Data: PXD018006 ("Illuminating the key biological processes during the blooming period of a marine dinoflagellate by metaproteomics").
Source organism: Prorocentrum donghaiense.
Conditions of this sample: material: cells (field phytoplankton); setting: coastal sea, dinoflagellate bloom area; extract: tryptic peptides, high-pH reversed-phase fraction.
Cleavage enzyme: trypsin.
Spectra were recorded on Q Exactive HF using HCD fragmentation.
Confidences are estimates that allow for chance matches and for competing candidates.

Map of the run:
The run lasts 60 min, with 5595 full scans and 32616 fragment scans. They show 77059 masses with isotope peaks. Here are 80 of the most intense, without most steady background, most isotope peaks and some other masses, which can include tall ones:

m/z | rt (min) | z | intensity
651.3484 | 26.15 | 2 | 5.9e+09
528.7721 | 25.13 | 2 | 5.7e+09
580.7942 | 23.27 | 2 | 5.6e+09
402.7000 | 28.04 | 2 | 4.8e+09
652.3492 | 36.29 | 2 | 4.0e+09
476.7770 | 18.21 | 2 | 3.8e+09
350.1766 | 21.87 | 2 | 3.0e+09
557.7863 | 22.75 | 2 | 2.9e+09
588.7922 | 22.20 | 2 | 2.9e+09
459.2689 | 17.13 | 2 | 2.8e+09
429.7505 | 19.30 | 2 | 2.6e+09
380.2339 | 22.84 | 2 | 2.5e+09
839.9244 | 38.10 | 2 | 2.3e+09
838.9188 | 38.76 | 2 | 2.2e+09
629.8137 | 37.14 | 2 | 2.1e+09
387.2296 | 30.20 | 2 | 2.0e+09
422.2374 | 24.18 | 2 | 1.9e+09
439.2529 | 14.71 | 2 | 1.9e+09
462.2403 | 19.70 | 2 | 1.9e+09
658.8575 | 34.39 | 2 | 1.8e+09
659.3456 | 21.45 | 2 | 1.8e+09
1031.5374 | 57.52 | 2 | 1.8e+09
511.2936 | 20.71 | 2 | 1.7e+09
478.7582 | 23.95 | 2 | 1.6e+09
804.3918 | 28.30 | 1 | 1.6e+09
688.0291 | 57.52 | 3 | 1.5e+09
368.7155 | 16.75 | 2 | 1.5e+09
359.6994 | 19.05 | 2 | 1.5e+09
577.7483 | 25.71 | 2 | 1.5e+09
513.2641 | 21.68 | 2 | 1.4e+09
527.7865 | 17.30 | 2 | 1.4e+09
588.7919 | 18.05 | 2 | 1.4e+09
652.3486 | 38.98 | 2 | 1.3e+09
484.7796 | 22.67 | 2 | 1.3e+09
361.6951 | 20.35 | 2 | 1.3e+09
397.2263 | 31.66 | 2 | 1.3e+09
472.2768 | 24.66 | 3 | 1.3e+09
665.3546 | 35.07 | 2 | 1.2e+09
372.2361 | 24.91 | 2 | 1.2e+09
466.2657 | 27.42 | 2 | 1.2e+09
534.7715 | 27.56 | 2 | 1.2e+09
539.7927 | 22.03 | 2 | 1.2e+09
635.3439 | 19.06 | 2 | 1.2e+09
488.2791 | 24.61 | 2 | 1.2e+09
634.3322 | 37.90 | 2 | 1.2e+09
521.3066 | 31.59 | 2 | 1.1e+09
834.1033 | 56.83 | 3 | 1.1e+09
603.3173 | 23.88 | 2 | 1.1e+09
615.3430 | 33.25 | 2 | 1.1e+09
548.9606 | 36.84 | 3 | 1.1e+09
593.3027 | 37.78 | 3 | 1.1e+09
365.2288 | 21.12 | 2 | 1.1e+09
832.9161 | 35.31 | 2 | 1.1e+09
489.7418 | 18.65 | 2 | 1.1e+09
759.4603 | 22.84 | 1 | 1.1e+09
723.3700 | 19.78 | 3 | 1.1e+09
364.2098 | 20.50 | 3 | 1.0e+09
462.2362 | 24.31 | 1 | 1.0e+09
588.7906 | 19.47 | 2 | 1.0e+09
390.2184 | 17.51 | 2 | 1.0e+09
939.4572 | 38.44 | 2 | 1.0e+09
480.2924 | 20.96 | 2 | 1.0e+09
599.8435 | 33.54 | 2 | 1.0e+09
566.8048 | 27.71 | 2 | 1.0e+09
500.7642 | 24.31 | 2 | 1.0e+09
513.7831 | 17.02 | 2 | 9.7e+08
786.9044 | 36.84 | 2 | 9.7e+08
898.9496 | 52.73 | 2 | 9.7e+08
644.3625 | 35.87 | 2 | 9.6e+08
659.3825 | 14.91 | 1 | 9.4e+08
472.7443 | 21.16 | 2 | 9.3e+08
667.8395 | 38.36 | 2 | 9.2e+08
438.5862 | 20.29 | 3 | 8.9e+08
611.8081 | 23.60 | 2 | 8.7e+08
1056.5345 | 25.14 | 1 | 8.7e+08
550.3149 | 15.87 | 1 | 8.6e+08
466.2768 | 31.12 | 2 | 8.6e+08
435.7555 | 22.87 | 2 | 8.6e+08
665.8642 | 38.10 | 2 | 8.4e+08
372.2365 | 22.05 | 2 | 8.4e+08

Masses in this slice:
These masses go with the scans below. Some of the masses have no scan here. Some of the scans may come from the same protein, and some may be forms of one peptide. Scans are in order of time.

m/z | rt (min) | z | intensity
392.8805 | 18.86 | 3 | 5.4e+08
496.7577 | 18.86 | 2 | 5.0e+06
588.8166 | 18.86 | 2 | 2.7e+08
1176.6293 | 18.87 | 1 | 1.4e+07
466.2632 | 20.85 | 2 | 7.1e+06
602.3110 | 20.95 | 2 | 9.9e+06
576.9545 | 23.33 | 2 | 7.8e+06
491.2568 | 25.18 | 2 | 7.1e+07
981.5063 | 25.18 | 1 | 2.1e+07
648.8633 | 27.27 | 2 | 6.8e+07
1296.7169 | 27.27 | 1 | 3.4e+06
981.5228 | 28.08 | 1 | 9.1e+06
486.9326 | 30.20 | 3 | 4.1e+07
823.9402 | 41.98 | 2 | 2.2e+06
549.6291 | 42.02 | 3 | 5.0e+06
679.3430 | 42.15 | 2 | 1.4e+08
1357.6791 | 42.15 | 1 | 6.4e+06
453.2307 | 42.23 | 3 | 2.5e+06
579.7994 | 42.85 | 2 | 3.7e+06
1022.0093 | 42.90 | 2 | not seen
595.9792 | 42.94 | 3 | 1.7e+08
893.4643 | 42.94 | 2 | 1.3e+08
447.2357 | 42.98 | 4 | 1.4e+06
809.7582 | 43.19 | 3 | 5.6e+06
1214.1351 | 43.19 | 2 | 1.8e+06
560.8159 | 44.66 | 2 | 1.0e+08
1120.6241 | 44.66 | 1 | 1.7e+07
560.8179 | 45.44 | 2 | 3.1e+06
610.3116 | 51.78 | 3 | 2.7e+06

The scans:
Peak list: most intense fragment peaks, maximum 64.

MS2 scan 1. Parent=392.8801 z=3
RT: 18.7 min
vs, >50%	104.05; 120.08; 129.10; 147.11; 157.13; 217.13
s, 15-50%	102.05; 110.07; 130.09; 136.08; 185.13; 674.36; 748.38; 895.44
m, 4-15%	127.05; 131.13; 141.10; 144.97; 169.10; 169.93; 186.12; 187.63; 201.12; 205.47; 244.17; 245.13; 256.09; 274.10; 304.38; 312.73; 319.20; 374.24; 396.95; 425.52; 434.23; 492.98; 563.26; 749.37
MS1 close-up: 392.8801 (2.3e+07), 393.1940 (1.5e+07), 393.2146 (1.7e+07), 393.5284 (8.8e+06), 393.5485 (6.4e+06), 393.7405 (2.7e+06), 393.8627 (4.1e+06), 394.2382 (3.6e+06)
Peak assignments:
147.11 y1
319.20 y3
434.23 y4
563.26 y5
748.38 y7
895.44 y8
185.13 b2
129.10 y1-18
130.09 y1-17
201.12 y2-17
157.13 a2
141.10 internal AP-28
169.10 internal AP
186.12 internal GK
217.13 internal PF-28
245.13 internal PF
102.05 imm(E)
120.08 imm(F)
Peptide matches:
1) IAPFGKEDTAK: 99%

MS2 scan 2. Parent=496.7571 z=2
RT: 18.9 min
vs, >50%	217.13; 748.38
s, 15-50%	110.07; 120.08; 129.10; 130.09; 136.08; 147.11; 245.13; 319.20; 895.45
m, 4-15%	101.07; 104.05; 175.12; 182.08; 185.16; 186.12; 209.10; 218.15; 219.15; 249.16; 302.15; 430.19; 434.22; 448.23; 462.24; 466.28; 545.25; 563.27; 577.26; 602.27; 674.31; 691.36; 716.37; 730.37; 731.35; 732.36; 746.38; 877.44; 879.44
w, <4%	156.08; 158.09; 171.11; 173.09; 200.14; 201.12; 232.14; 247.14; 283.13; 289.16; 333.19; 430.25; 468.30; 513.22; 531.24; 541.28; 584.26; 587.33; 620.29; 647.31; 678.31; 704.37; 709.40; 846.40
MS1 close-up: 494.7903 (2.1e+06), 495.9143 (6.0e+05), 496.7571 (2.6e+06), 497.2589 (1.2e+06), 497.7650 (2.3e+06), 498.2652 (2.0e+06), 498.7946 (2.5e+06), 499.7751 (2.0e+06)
Compared with scan 1, this peptide measures about 184.12 Da lighter. The two peak together, so the shorter may have broken off the longer in the ion source. The peaks in common include scan 1's y1, y3, y4, y5, y7 and y8.
Peak assignments:
147.11 y1
218.15 y2
319.20 y3
434.22 y4
563.27 y5
691.36 y6
748.38 y7
895.45 y8
448.23 y8^2
245.13 b2
302.15 b3
430.25 b4
674.31 b6
846.40 b8
129.10 y1-18
130.09 y1-17
200.14 y2-18
201.12 y2-17
209.10 y4-17^2
545.25 y5-18
730.37 y7-18
877.44 y8-18
541.28 b5-18
217.13 a2
173.09 internal TA
186.12 internal GK
333.19 internal FGK
120.08 imm(F)
Peptide matches:
1) PFGKEDTAK: 99%

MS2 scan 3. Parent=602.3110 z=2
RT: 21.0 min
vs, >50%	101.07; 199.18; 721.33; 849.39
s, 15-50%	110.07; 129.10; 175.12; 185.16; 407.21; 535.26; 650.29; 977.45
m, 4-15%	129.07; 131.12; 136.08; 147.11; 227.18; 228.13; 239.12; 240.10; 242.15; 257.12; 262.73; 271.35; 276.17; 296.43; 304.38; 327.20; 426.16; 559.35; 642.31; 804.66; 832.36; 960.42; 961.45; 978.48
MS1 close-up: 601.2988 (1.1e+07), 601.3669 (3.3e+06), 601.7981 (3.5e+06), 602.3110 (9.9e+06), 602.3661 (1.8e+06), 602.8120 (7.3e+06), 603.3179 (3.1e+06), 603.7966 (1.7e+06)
Peak assignments:
175.12 y1
276.17 y2
407.21 y3
535.26 y4
650.29 y5
721.33 y6
849.39 y7
977.45 y8
227.18 b2
832.36 y7-17
960.42 y8-17
199.18 a2
242.15 internal LQ
257.12 internal QQ
101.07 imm(Q)
Peptide matches:
1) LLQQADQMTR: 99%

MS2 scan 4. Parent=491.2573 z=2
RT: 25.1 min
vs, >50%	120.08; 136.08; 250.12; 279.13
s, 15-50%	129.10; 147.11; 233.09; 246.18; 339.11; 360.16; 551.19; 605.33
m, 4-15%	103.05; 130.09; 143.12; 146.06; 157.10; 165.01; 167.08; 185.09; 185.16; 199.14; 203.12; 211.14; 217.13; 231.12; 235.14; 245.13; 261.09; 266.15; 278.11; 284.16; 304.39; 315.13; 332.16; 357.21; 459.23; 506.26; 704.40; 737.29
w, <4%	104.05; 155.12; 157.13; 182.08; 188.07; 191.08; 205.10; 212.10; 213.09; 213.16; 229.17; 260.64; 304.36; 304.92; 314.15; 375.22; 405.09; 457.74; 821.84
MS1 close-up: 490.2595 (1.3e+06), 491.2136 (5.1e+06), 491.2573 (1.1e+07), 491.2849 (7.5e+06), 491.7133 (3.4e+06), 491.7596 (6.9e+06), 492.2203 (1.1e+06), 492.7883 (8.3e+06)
Peak assignments:
147.11 y1
246.18 y2
375.22 y3
506.26 y4
605.33 y5
704.40 y6
278.11 b2
129.10 y1-18
130.09 y1-17
357.21 y3-18
261.09 b2-17
360.16 b3-17
250.12 a2
459.23 internal VVME
104.05 imm(M)
136.08 imm(Y)
Peptide matches:
1) NYVVMEVK: 99%

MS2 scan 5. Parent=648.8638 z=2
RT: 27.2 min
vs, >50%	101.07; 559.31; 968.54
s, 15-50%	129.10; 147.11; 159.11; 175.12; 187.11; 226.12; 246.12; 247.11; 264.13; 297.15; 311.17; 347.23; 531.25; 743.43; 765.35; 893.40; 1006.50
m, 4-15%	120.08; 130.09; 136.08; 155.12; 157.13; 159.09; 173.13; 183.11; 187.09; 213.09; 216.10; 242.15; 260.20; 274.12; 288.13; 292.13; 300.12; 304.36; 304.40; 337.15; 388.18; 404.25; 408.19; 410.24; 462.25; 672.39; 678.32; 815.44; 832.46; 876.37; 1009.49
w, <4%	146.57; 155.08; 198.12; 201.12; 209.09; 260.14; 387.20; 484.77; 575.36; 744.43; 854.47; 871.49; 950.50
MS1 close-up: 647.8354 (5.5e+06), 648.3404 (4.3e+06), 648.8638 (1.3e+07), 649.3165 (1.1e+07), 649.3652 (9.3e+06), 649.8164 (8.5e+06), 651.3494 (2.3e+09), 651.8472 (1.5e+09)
Peak assignments:
147.11 y1
260.20 y2
347.23 y3
559.31 y5
672.39 y6
743.43 y7
871.49 y8
968.54 y9
484.77 y9^2
201.12 b2
950.50 b9
129.10 y1-18
130.09 y1-17
854.47 y8-17
183.11 b2-18
311.17 b3-18
173.13 a2
297.15 internal PQA
300.12 internal PDS
410.24 internal PQAL
101.07 imm(Q)
Peptide matches:
1) ISQPQALPDSLK: 99%

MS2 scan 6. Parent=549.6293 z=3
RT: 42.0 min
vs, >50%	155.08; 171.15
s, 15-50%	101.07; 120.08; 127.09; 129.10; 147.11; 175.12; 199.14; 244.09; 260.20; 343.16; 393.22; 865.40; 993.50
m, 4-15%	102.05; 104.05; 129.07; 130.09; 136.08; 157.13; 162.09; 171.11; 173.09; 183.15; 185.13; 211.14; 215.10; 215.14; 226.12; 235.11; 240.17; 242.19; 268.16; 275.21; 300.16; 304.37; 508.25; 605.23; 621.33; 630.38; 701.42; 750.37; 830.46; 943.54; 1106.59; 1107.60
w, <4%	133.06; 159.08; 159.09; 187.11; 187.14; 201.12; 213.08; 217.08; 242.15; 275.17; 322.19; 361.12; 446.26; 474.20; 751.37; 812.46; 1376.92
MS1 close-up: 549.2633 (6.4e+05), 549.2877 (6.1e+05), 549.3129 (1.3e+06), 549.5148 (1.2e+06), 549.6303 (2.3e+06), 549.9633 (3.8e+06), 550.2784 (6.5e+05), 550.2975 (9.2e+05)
Peak assignments:
175.12 y1
322.19 y2
393.22 y3
508.25 y4
621.33 y5
750.37 y6
865.40 y7
993.50 y8
1106.59 y9
199.14 b2
171.15 a2
300.16 internal IDA
343.16 internal VDQ
101.07 imm(Q)
120.08 imm(F)
Peptide matches:
1) VVVDQLKDQ(+0.98)IDAFR: 99%

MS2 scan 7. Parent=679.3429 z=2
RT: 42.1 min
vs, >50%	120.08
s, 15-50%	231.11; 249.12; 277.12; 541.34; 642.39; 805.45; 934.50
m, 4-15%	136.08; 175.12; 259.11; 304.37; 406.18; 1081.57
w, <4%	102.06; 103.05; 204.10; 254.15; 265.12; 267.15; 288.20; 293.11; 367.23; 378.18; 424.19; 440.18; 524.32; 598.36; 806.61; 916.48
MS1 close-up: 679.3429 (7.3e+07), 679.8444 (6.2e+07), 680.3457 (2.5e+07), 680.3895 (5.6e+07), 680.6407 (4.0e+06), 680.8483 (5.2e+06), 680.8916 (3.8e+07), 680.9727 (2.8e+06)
Peak assignments:
175.12 y1
288.20 y2
541.34 y5
642.39 y6
805.45 y7
934.50 y8
1081.57 y9
277.12 b2
424.19 b3
524.32 y5-17
916.48 y8-18
259.11 b2-18
406.18 b3-18
102.06 a1
249.12 a2
254.15 internal PGV
265.12 internal YT
293.11 internal EY
440.18 internal FEY
120.08 imm(F)
136.08 imm(Y)
Peptide matches:
1) EFFEYTPGVLR: 99%

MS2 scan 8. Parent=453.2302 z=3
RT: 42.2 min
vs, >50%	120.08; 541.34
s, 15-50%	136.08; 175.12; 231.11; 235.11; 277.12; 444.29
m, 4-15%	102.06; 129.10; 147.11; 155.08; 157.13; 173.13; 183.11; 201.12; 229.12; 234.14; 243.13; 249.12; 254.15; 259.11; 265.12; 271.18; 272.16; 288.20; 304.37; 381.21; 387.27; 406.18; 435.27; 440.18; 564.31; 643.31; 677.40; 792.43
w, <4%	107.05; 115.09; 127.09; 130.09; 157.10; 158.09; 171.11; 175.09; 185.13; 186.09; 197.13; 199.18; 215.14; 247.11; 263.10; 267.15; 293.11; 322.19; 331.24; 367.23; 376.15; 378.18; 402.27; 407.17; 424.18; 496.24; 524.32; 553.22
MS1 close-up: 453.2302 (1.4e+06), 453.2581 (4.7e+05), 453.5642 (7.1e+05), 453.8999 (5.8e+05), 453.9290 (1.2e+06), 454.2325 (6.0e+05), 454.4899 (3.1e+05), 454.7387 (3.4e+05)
The same neutral mass as scan 7, in a different charge state and at about the same time. The peaks in common include that scan's b2, b3, y1, y2 and y5.
Peak assignments:
175.12 y1
288.20 y2
387.27 y3
444.29 y4
541.34 y5
271.18 y5^2
277.12 b2
424.18 b3
553.22 b4
158.09 y1-17
524.32 y5-17
259.11 b2-18
406.18 b3-18
102.06 a1
249.12 a2
127.09 internal PG-28
129.10 internal GV-28
155.08 internal PG
157.10 internal GV
247.11 internal YT-18
254.15 internal PGV
265.12 internal YT
293.11 internal EY
367.23 internal PGVL
440.18 internal FEY
120.08 imm(F)
136.08 imm(Y)
Peptide matches:
1) EFFEYTPGVLR: 99%

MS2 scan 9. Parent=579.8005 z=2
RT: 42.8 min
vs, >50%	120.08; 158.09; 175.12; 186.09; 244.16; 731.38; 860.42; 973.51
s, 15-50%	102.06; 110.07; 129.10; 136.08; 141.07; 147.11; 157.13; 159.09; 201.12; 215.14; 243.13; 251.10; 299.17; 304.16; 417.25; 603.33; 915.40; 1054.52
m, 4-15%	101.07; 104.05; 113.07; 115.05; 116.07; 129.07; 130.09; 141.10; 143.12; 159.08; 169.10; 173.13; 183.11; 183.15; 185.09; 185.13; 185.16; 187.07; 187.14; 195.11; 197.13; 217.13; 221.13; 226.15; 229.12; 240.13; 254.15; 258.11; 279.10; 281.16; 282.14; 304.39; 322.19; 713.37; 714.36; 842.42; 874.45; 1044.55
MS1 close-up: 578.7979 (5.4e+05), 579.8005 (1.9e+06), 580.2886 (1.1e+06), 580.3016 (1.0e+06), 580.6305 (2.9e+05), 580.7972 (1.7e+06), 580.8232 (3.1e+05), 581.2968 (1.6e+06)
Peak assignments:
175.12 y1
304.16 y2
417.25 y3
603.33 y4
731.38 y5
860.42 y6
973.51 y7
1044.55 y8
186.09 b2
299.17 b3
713.37 y5-18
714.36 y5-17
842.42 y6-18
281.16 b3-18
282.14 b3-17
158.09 a2
157.13 internal AL-28
185.13 internal AL
215.14 internal LE-28
243.13 internal LE
258.11 internal EQ
101.07 imm(Q)
102.06 imm(E)
159.09 imm(W)
Peptide matches:
1) NALEQWLER: 99%

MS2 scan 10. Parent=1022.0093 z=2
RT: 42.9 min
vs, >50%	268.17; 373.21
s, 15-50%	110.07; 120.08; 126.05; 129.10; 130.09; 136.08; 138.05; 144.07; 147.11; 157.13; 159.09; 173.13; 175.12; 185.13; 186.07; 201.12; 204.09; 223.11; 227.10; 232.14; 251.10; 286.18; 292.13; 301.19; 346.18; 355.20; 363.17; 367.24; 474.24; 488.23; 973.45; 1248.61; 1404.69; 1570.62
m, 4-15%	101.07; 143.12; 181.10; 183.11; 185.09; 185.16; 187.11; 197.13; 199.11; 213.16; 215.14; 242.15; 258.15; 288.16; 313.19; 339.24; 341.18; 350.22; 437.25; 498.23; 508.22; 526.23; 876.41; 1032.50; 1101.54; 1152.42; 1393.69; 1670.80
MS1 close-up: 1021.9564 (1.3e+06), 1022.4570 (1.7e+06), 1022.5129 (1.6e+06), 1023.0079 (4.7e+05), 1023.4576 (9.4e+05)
Peak assignments: none
Peptide matches: no peptide assigned

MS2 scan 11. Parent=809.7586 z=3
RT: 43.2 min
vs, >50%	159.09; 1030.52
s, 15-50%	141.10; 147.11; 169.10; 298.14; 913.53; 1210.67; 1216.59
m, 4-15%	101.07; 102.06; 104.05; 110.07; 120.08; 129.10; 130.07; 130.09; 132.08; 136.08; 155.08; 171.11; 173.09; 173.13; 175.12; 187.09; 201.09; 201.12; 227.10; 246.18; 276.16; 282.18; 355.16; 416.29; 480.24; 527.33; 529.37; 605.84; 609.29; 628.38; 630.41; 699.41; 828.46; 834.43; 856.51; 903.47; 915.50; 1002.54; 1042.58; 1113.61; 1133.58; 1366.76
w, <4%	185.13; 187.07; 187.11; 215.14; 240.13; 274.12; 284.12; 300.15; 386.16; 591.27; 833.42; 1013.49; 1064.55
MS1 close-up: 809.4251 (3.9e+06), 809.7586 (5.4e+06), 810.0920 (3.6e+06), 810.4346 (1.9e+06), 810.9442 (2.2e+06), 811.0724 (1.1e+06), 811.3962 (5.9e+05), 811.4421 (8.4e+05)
Peak assignments:
147.11 y1
246.18 y2
416.29 y4
529.37 y5
630.41 y6
856.51 y8
913.53 y9
1042.58 y10
1113.61 y11
1210.67 y12
605.84 y12^2
527.33 b5
628.38 b6
699.41 b7
828.46 b8
1030.52 b10
1216.59 b11
129.10 y1-18
130.09 y1-17
120.08 b2-17^2
1013.49 b10-17
141.10 internal PA-28
155.08 internal GP
169.10 internal PA
171.11 internal LG
173.09 internal AT
173.13 internal SL-28
185.13 internal LA
187.07 internal EG
187.11 internal VS
201.09 internal AE
201.12 internal SL
215.14 internal TL
227.10 internal PE
284.12 internal EGP
298.14 internal PAE
355.16 internal PAEG
102.06 imm(E)
159.09 imm(W)
Peptide matches:
1) RVSLATAESDWPAEGPETLGLVK via the M+1 peak: 99%

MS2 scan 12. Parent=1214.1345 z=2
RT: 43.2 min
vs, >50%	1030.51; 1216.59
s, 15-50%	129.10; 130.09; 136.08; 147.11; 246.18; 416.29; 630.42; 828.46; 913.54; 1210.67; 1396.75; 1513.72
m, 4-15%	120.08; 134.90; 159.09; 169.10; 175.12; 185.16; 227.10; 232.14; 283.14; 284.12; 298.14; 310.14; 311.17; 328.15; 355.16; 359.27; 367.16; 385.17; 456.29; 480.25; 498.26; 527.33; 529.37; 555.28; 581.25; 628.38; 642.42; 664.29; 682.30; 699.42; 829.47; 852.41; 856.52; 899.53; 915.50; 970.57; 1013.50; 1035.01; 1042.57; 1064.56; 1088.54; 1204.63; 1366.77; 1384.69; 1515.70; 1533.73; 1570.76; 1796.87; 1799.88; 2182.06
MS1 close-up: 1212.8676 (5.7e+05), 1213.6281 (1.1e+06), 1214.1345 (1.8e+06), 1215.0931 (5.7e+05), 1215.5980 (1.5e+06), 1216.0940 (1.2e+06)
Peak assignments:
147.11 y1
246.18 y2
359.27 y3
416.29 y4
529.37 y5
630.42 y6
856.52 y8
913.54 y9
1042.57 y10
1210.67 y12
1396.75 y13
456.29 b4
527.33 b5
628.38 b6
699.42 b7
828.46 b8
915.50 b9
1030.51 b10
1216.59 b11
1384.69 b13
1513.72 b14
1570.76 b15
1796.87 b17
129.10 y1-18
130.09 y1-17
1013.50 b10-17
1204.63 prec-18^2
169.10 internal PA
227.10 internal PE
298.14 internal PAE
310.14 internal PET-18
328.15 internal PET
355.16 internal PAEG
385.17 internal GPET
498.26 internal PETLG
581.25 internal PAEGPE
159.09 imm(W)
Peptide matches:
1) RVSLATAESDWPAEGPETLGLVK via the M+1 peak: 99%

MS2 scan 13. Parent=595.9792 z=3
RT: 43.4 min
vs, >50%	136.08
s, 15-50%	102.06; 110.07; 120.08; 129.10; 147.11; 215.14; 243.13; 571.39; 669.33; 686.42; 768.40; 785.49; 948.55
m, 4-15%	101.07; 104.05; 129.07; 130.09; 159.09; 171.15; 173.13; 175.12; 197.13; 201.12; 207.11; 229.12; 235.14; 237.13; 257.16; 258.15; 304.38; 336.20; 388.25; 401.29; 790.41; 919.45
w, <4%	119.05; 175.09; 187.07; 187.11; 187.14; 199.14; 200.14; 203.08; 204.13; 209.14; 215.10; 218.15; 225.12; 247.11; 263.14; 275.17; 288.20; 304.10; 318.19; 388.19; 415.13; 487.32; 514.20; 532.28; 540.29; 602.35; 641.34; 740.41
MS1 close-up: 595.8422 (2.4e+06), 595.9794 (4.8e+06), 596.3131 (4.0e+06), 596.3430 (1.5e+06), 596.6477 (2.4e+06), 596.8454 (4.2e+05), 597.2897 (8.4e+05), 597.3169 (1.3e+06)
Peak assignments:
147.11 y1
275.17 y2
388.25 y3
487.32 y4
602.35 y5
790.41 y7
919.45 y8
237.13 b2
336.20 b3
540.29 b5
669.33 b6
768.40 b7
129.10 y1-18
130.09 y1-17
257.16 y2-18
258.15 y2-17
318.19 b3-18
209.14 a2
740.41 a7
304.10 internal GMD
101.07 imm(Q)
102.06 imm(E)
104.05 imm(M)
110.07 imm(H)
120.08 imm(F)
Peptide matches:
1) HVVFGEVVEGMDVLQK: 99%

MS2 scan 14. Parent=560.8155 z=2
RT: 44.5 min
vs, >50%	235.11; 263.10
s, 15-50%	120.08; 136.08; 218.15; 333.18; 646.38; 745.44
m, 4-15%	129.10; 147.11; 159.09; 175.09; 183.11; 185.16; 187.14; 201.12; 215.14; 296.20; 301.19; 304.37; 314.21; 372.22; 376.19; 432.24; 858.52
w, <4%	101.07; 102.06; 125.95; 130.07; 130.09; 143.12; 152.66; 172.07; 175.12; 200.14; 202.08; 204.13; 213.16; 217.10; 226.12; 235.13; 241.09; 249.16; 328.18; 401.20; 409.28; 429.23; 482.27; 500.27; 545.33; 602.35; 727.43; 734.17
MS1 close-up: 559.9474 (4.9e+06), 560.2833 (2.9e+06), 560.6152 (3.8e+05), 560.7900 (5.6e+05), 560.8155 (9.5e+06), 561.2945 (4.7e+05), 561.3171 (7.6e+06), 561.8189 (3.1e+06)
Peak assignments:
147.11 y1
218.15 y2
333.18 y3
432.24 y4
545.33 y5
646.38 y6
745.44 y7
858.52 y8
263.10 b2
376.19 b3
129.10 y1-18
130.09 y1-17
200.14 y2-18
201.12 y2-17
727.43 y7-18
235.11 a2
185.16 internal LV-28
187.14 internal TI-28
213.16 internal LV
215.14 internal TI
296.20 internal LVT-18
314.21 internal LVT
328.18 internal IVD
429.23 internal TIVD
120.08 imm(F)
Peptide matches:
1) DFLVTIVDAK: 99%

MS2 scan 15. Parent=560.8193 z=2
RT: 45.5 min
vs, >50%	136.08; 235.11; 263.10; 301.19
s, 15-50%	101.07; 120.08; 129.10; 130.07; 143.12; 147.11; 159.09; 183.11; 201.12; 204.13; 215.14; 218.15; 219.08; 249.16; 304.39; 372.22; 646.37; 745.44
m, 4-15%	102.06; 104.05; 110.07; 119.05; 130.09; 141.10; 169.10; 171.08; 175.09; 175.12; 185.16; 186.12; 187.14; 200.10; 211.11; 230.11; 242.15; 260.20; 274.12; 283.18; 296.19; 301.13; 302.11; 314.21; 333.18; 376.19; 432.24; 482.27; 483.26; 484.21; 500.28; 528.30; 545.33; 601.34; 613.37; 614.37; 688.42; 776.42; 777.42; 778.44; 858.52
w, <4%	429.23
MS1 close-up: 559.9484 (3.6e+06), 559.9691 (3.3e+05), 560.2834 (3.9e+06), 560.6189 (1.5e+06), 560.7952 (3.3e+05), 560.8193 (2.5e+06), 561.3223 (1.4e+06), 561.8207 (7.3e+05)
Same precursor as scan 14. The peaks in common include that scan's y1, y2, y3, y4, y5, y6, y7 and y8.
Peak assignments:
147.11 y1
218.15 y2
333.18 y3
432.24 y4
545.33 y5
646.37 y6
745.44 y7
858.52 y8
263.10 b2
376.19 b3
129.10 y1-18
130.09 y1-17
201.12 y2-17
528.30 y5-17
235.11 a2
296.19 internal LVT-18
314.21 internal LVT
120.08 imm(F)
Peptide matches:
1) DFLVTIVDAK: 90%

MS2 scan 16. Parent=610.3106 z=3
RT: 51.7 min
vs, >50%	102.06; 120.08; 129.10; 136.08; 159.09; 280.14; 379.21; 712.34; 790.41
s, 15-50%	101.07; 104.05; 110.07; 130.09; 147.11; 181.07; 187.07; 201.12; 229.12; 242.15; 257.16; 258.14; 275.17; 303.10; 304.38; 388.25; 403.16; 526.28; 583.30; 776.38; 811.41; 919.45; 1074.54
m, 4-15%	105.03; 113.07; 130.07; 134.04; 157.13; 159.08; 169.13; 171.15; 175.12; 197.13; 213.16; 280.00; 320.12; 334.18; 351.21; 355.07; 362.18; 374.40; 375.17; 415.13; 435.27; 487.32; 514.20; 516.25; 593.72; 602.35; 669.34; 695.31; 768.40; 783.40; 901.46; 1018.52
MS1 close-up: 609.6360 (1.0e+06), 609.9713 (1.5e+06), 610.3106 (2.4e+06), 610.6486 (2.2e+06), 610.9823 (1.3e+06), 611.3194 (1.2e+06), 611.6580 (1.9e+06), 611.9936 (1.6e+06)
Relative to scan 13, the neutral mass is about 42.99 Da heavier. Shared peaks include that scan's y1, y2, y3, y4, y5, y7 and y8. Shifted by that mass: that scan's b5 to 583.30, b6 to 712.34, b7 to 811.41.
Peak assignments:
147.11 y1
275.17 y2
388.25 y3
487.32 y4
602.35 y5
790.41 y7
919.45 y8
1018.52 y9
181.07 b1
280.14 b2
379.21 b3
526.28 b4
583.30 b5
712.34 b6
811.41 b7
129.10 y1-18
130.09 y1-17
257.16 y2-18
258.14 y2-17
351.21 a3
159.08 internal GE-28
187.07 internal GE
201.12 internal EV-28
213.16 internal VL
229.12 internal EV
242.15 internal LQ
403.16 internal GMDV
101.07 imm(Q)
102.06 imm(E)
104.05 imm(M)
110.07 imm(H)
120.08 imm(F)
Peptide matches:
1) (+43.01)-HVVFGEVVEGMDVLQK: 85%

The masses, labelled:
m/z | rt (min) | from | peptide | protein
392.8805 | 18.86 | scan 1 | IAPFGKEDTAK | RNase H type-1 domain-containing protein (A0ABN9VN28)
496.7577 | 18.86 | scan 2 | PFGKEDTAK | RNase H type-1 domain-containing protein (A0ABN9VN28)
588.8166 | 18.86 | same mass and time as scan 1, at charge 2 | IAPFGKEDTAK | RNase H type-1 domain-containing protein (A0ABN9VN28)
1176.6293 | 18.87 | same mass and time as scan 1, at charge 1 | IAPFGKEDTAK | RNase H type-1 domain-containing protein (A0ABN9VN28)
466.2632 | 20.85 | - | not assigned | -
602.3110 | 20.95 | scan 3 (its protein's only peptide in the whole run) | LLQQADQMTR | Shootin-1 (A0ABN9U0Y8) (rests on one peptide)
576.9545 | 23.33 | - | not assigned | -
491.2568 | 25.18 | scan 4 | NYVVMEVK | B30.2/SPRY domain-containing protein (A0ABN9S6C9)
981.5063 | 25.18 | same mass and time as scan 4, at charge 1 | NYVVMEVK | B30.2/SPRY domain-containing protein (A0ABN9S6C9)
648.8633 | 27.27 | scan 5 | ISQPQALPDSLK | B30.2/SPRY domain-containing protein (A0ABN9S6C9)
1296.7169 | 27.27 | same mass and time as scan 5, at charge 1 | ISQPQALPDSLK | B30.2/SPRY domain-containing protein (A0ABN9S6C9)
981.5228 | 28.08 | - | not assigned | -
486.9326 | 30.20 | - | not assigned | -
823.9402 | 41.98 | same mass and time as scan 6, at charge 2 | VVVDQLKDQ(+0.98)IDAFR | Uncharacterized protein (A0ABN9PM22)
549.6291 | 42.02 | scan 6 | VVVDQLKDQ(+0.98)IDAFR | Uncharacterized protein (A0ABN9PM22)
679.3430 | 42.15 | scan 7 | EFFEYTPGVLR | FAD/NAD(P)-binding domain-containing protein (A0ABN9TXZ2)
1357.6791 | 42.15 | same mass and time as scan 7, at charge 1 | EFFEYTPGVLR | FAD/NAD(P)-binding domain-containing protein (A0ABN9TXZ2)
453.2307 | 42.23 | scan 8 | EFFEYTPGVLR | FAD/NAD(P)-binding domain-containing protein (A0ABN9TXZ2)
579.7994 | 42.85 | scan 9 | NALEQWLER | Uncharacterized protein (A0ABN9PM22)
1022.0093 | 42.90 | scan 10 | not assigned | -
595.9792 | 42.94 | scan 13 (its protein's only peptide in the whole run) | HVVFGEVVEGMDVLQK | peptidylprolyl isomerase (A0ABN9P7V2) (rests on one peptide)
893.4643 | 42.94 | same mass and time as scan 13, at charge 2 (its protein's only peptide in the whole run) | HVVFGEVVEGMDVLQK | peptidylprolyl isomerase (A0ABN9P7V2) (rests on one peptide)
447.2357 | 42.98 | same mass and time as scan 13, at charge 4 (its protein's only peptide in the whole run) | HVVFGEVVEGMDVLQK | peptidylprolyl isomerase (A0ABN9P7V2) (rests on one peptide)
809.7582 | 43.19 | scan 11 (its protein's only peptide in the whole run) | RVSLATAESDWPAEGPETLGLVK via the M+1 peak | SH3 domain-containing protein (A0ABN9Y8Y5) (rests on one peptide)
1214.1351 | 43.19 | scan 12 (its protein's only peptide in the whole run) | RVSLATAESDWPAEGPETLGLVK via the M+1 peak | SH3 domain-containing protein (A0ABN9Y8Y5) (rests on one peptide)
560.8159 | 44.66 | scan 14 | DFLVTIVDAK | FAD/NAD(P)-binding domain-containing protein (A0ABN9TXZ2)
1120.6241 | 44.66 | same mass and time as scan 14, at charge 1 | DFLVTIVDAK | FAD/NAD(P)-binding domain-containing protein (A0ABN9TXZ2)
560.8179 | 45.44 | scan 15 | DFLVTIVDAK | FAD/NAD(P)-binding domain-containing protein (A0ABN9TXZ2)
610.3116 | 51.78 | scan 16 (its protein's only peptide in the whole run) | (+43.01)-HVVFGEVVEGMDVLQK | peptidylprolyl isomerase (A0ABN9P7V2) (rests on one peptide)

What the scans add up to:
- Scans 1 and 2: 2 peptides of RNase H type-1 domain-containing protein (PCOR1329_LOCUS58942, A0ABN9VN28, Prorocentrum cordatum). These scans cover residues 1014-1024 of its 1112 residues.
- Scans 4 and 5: 2 peptides of B30.2/SPRY domain-containing protein (PCOR1329_LOCUS26954, A0ABN9S6C9, Prorocentrum cordatum). These scans cover residues 196-207 and 347-354 of its 836 residues.
- Scans 6 and 9: 2 peptides of Uncharacterized protein (PCOR1329_LOCUS4199, A0ABN9PM22, Prorocentrum cordatum). These scans cover residues 191-204 and 931-939 of its 1787 residues.
- Scans 7, 8, 14 and 15: 2 peptides of FAD/NAD(P)-binding domain-containing protein (PCOR1329_LOCUS43370, A0ABN9TXZ2, Prorocentrum cordatum). These scans cover residues 52-72 of its 582 residues.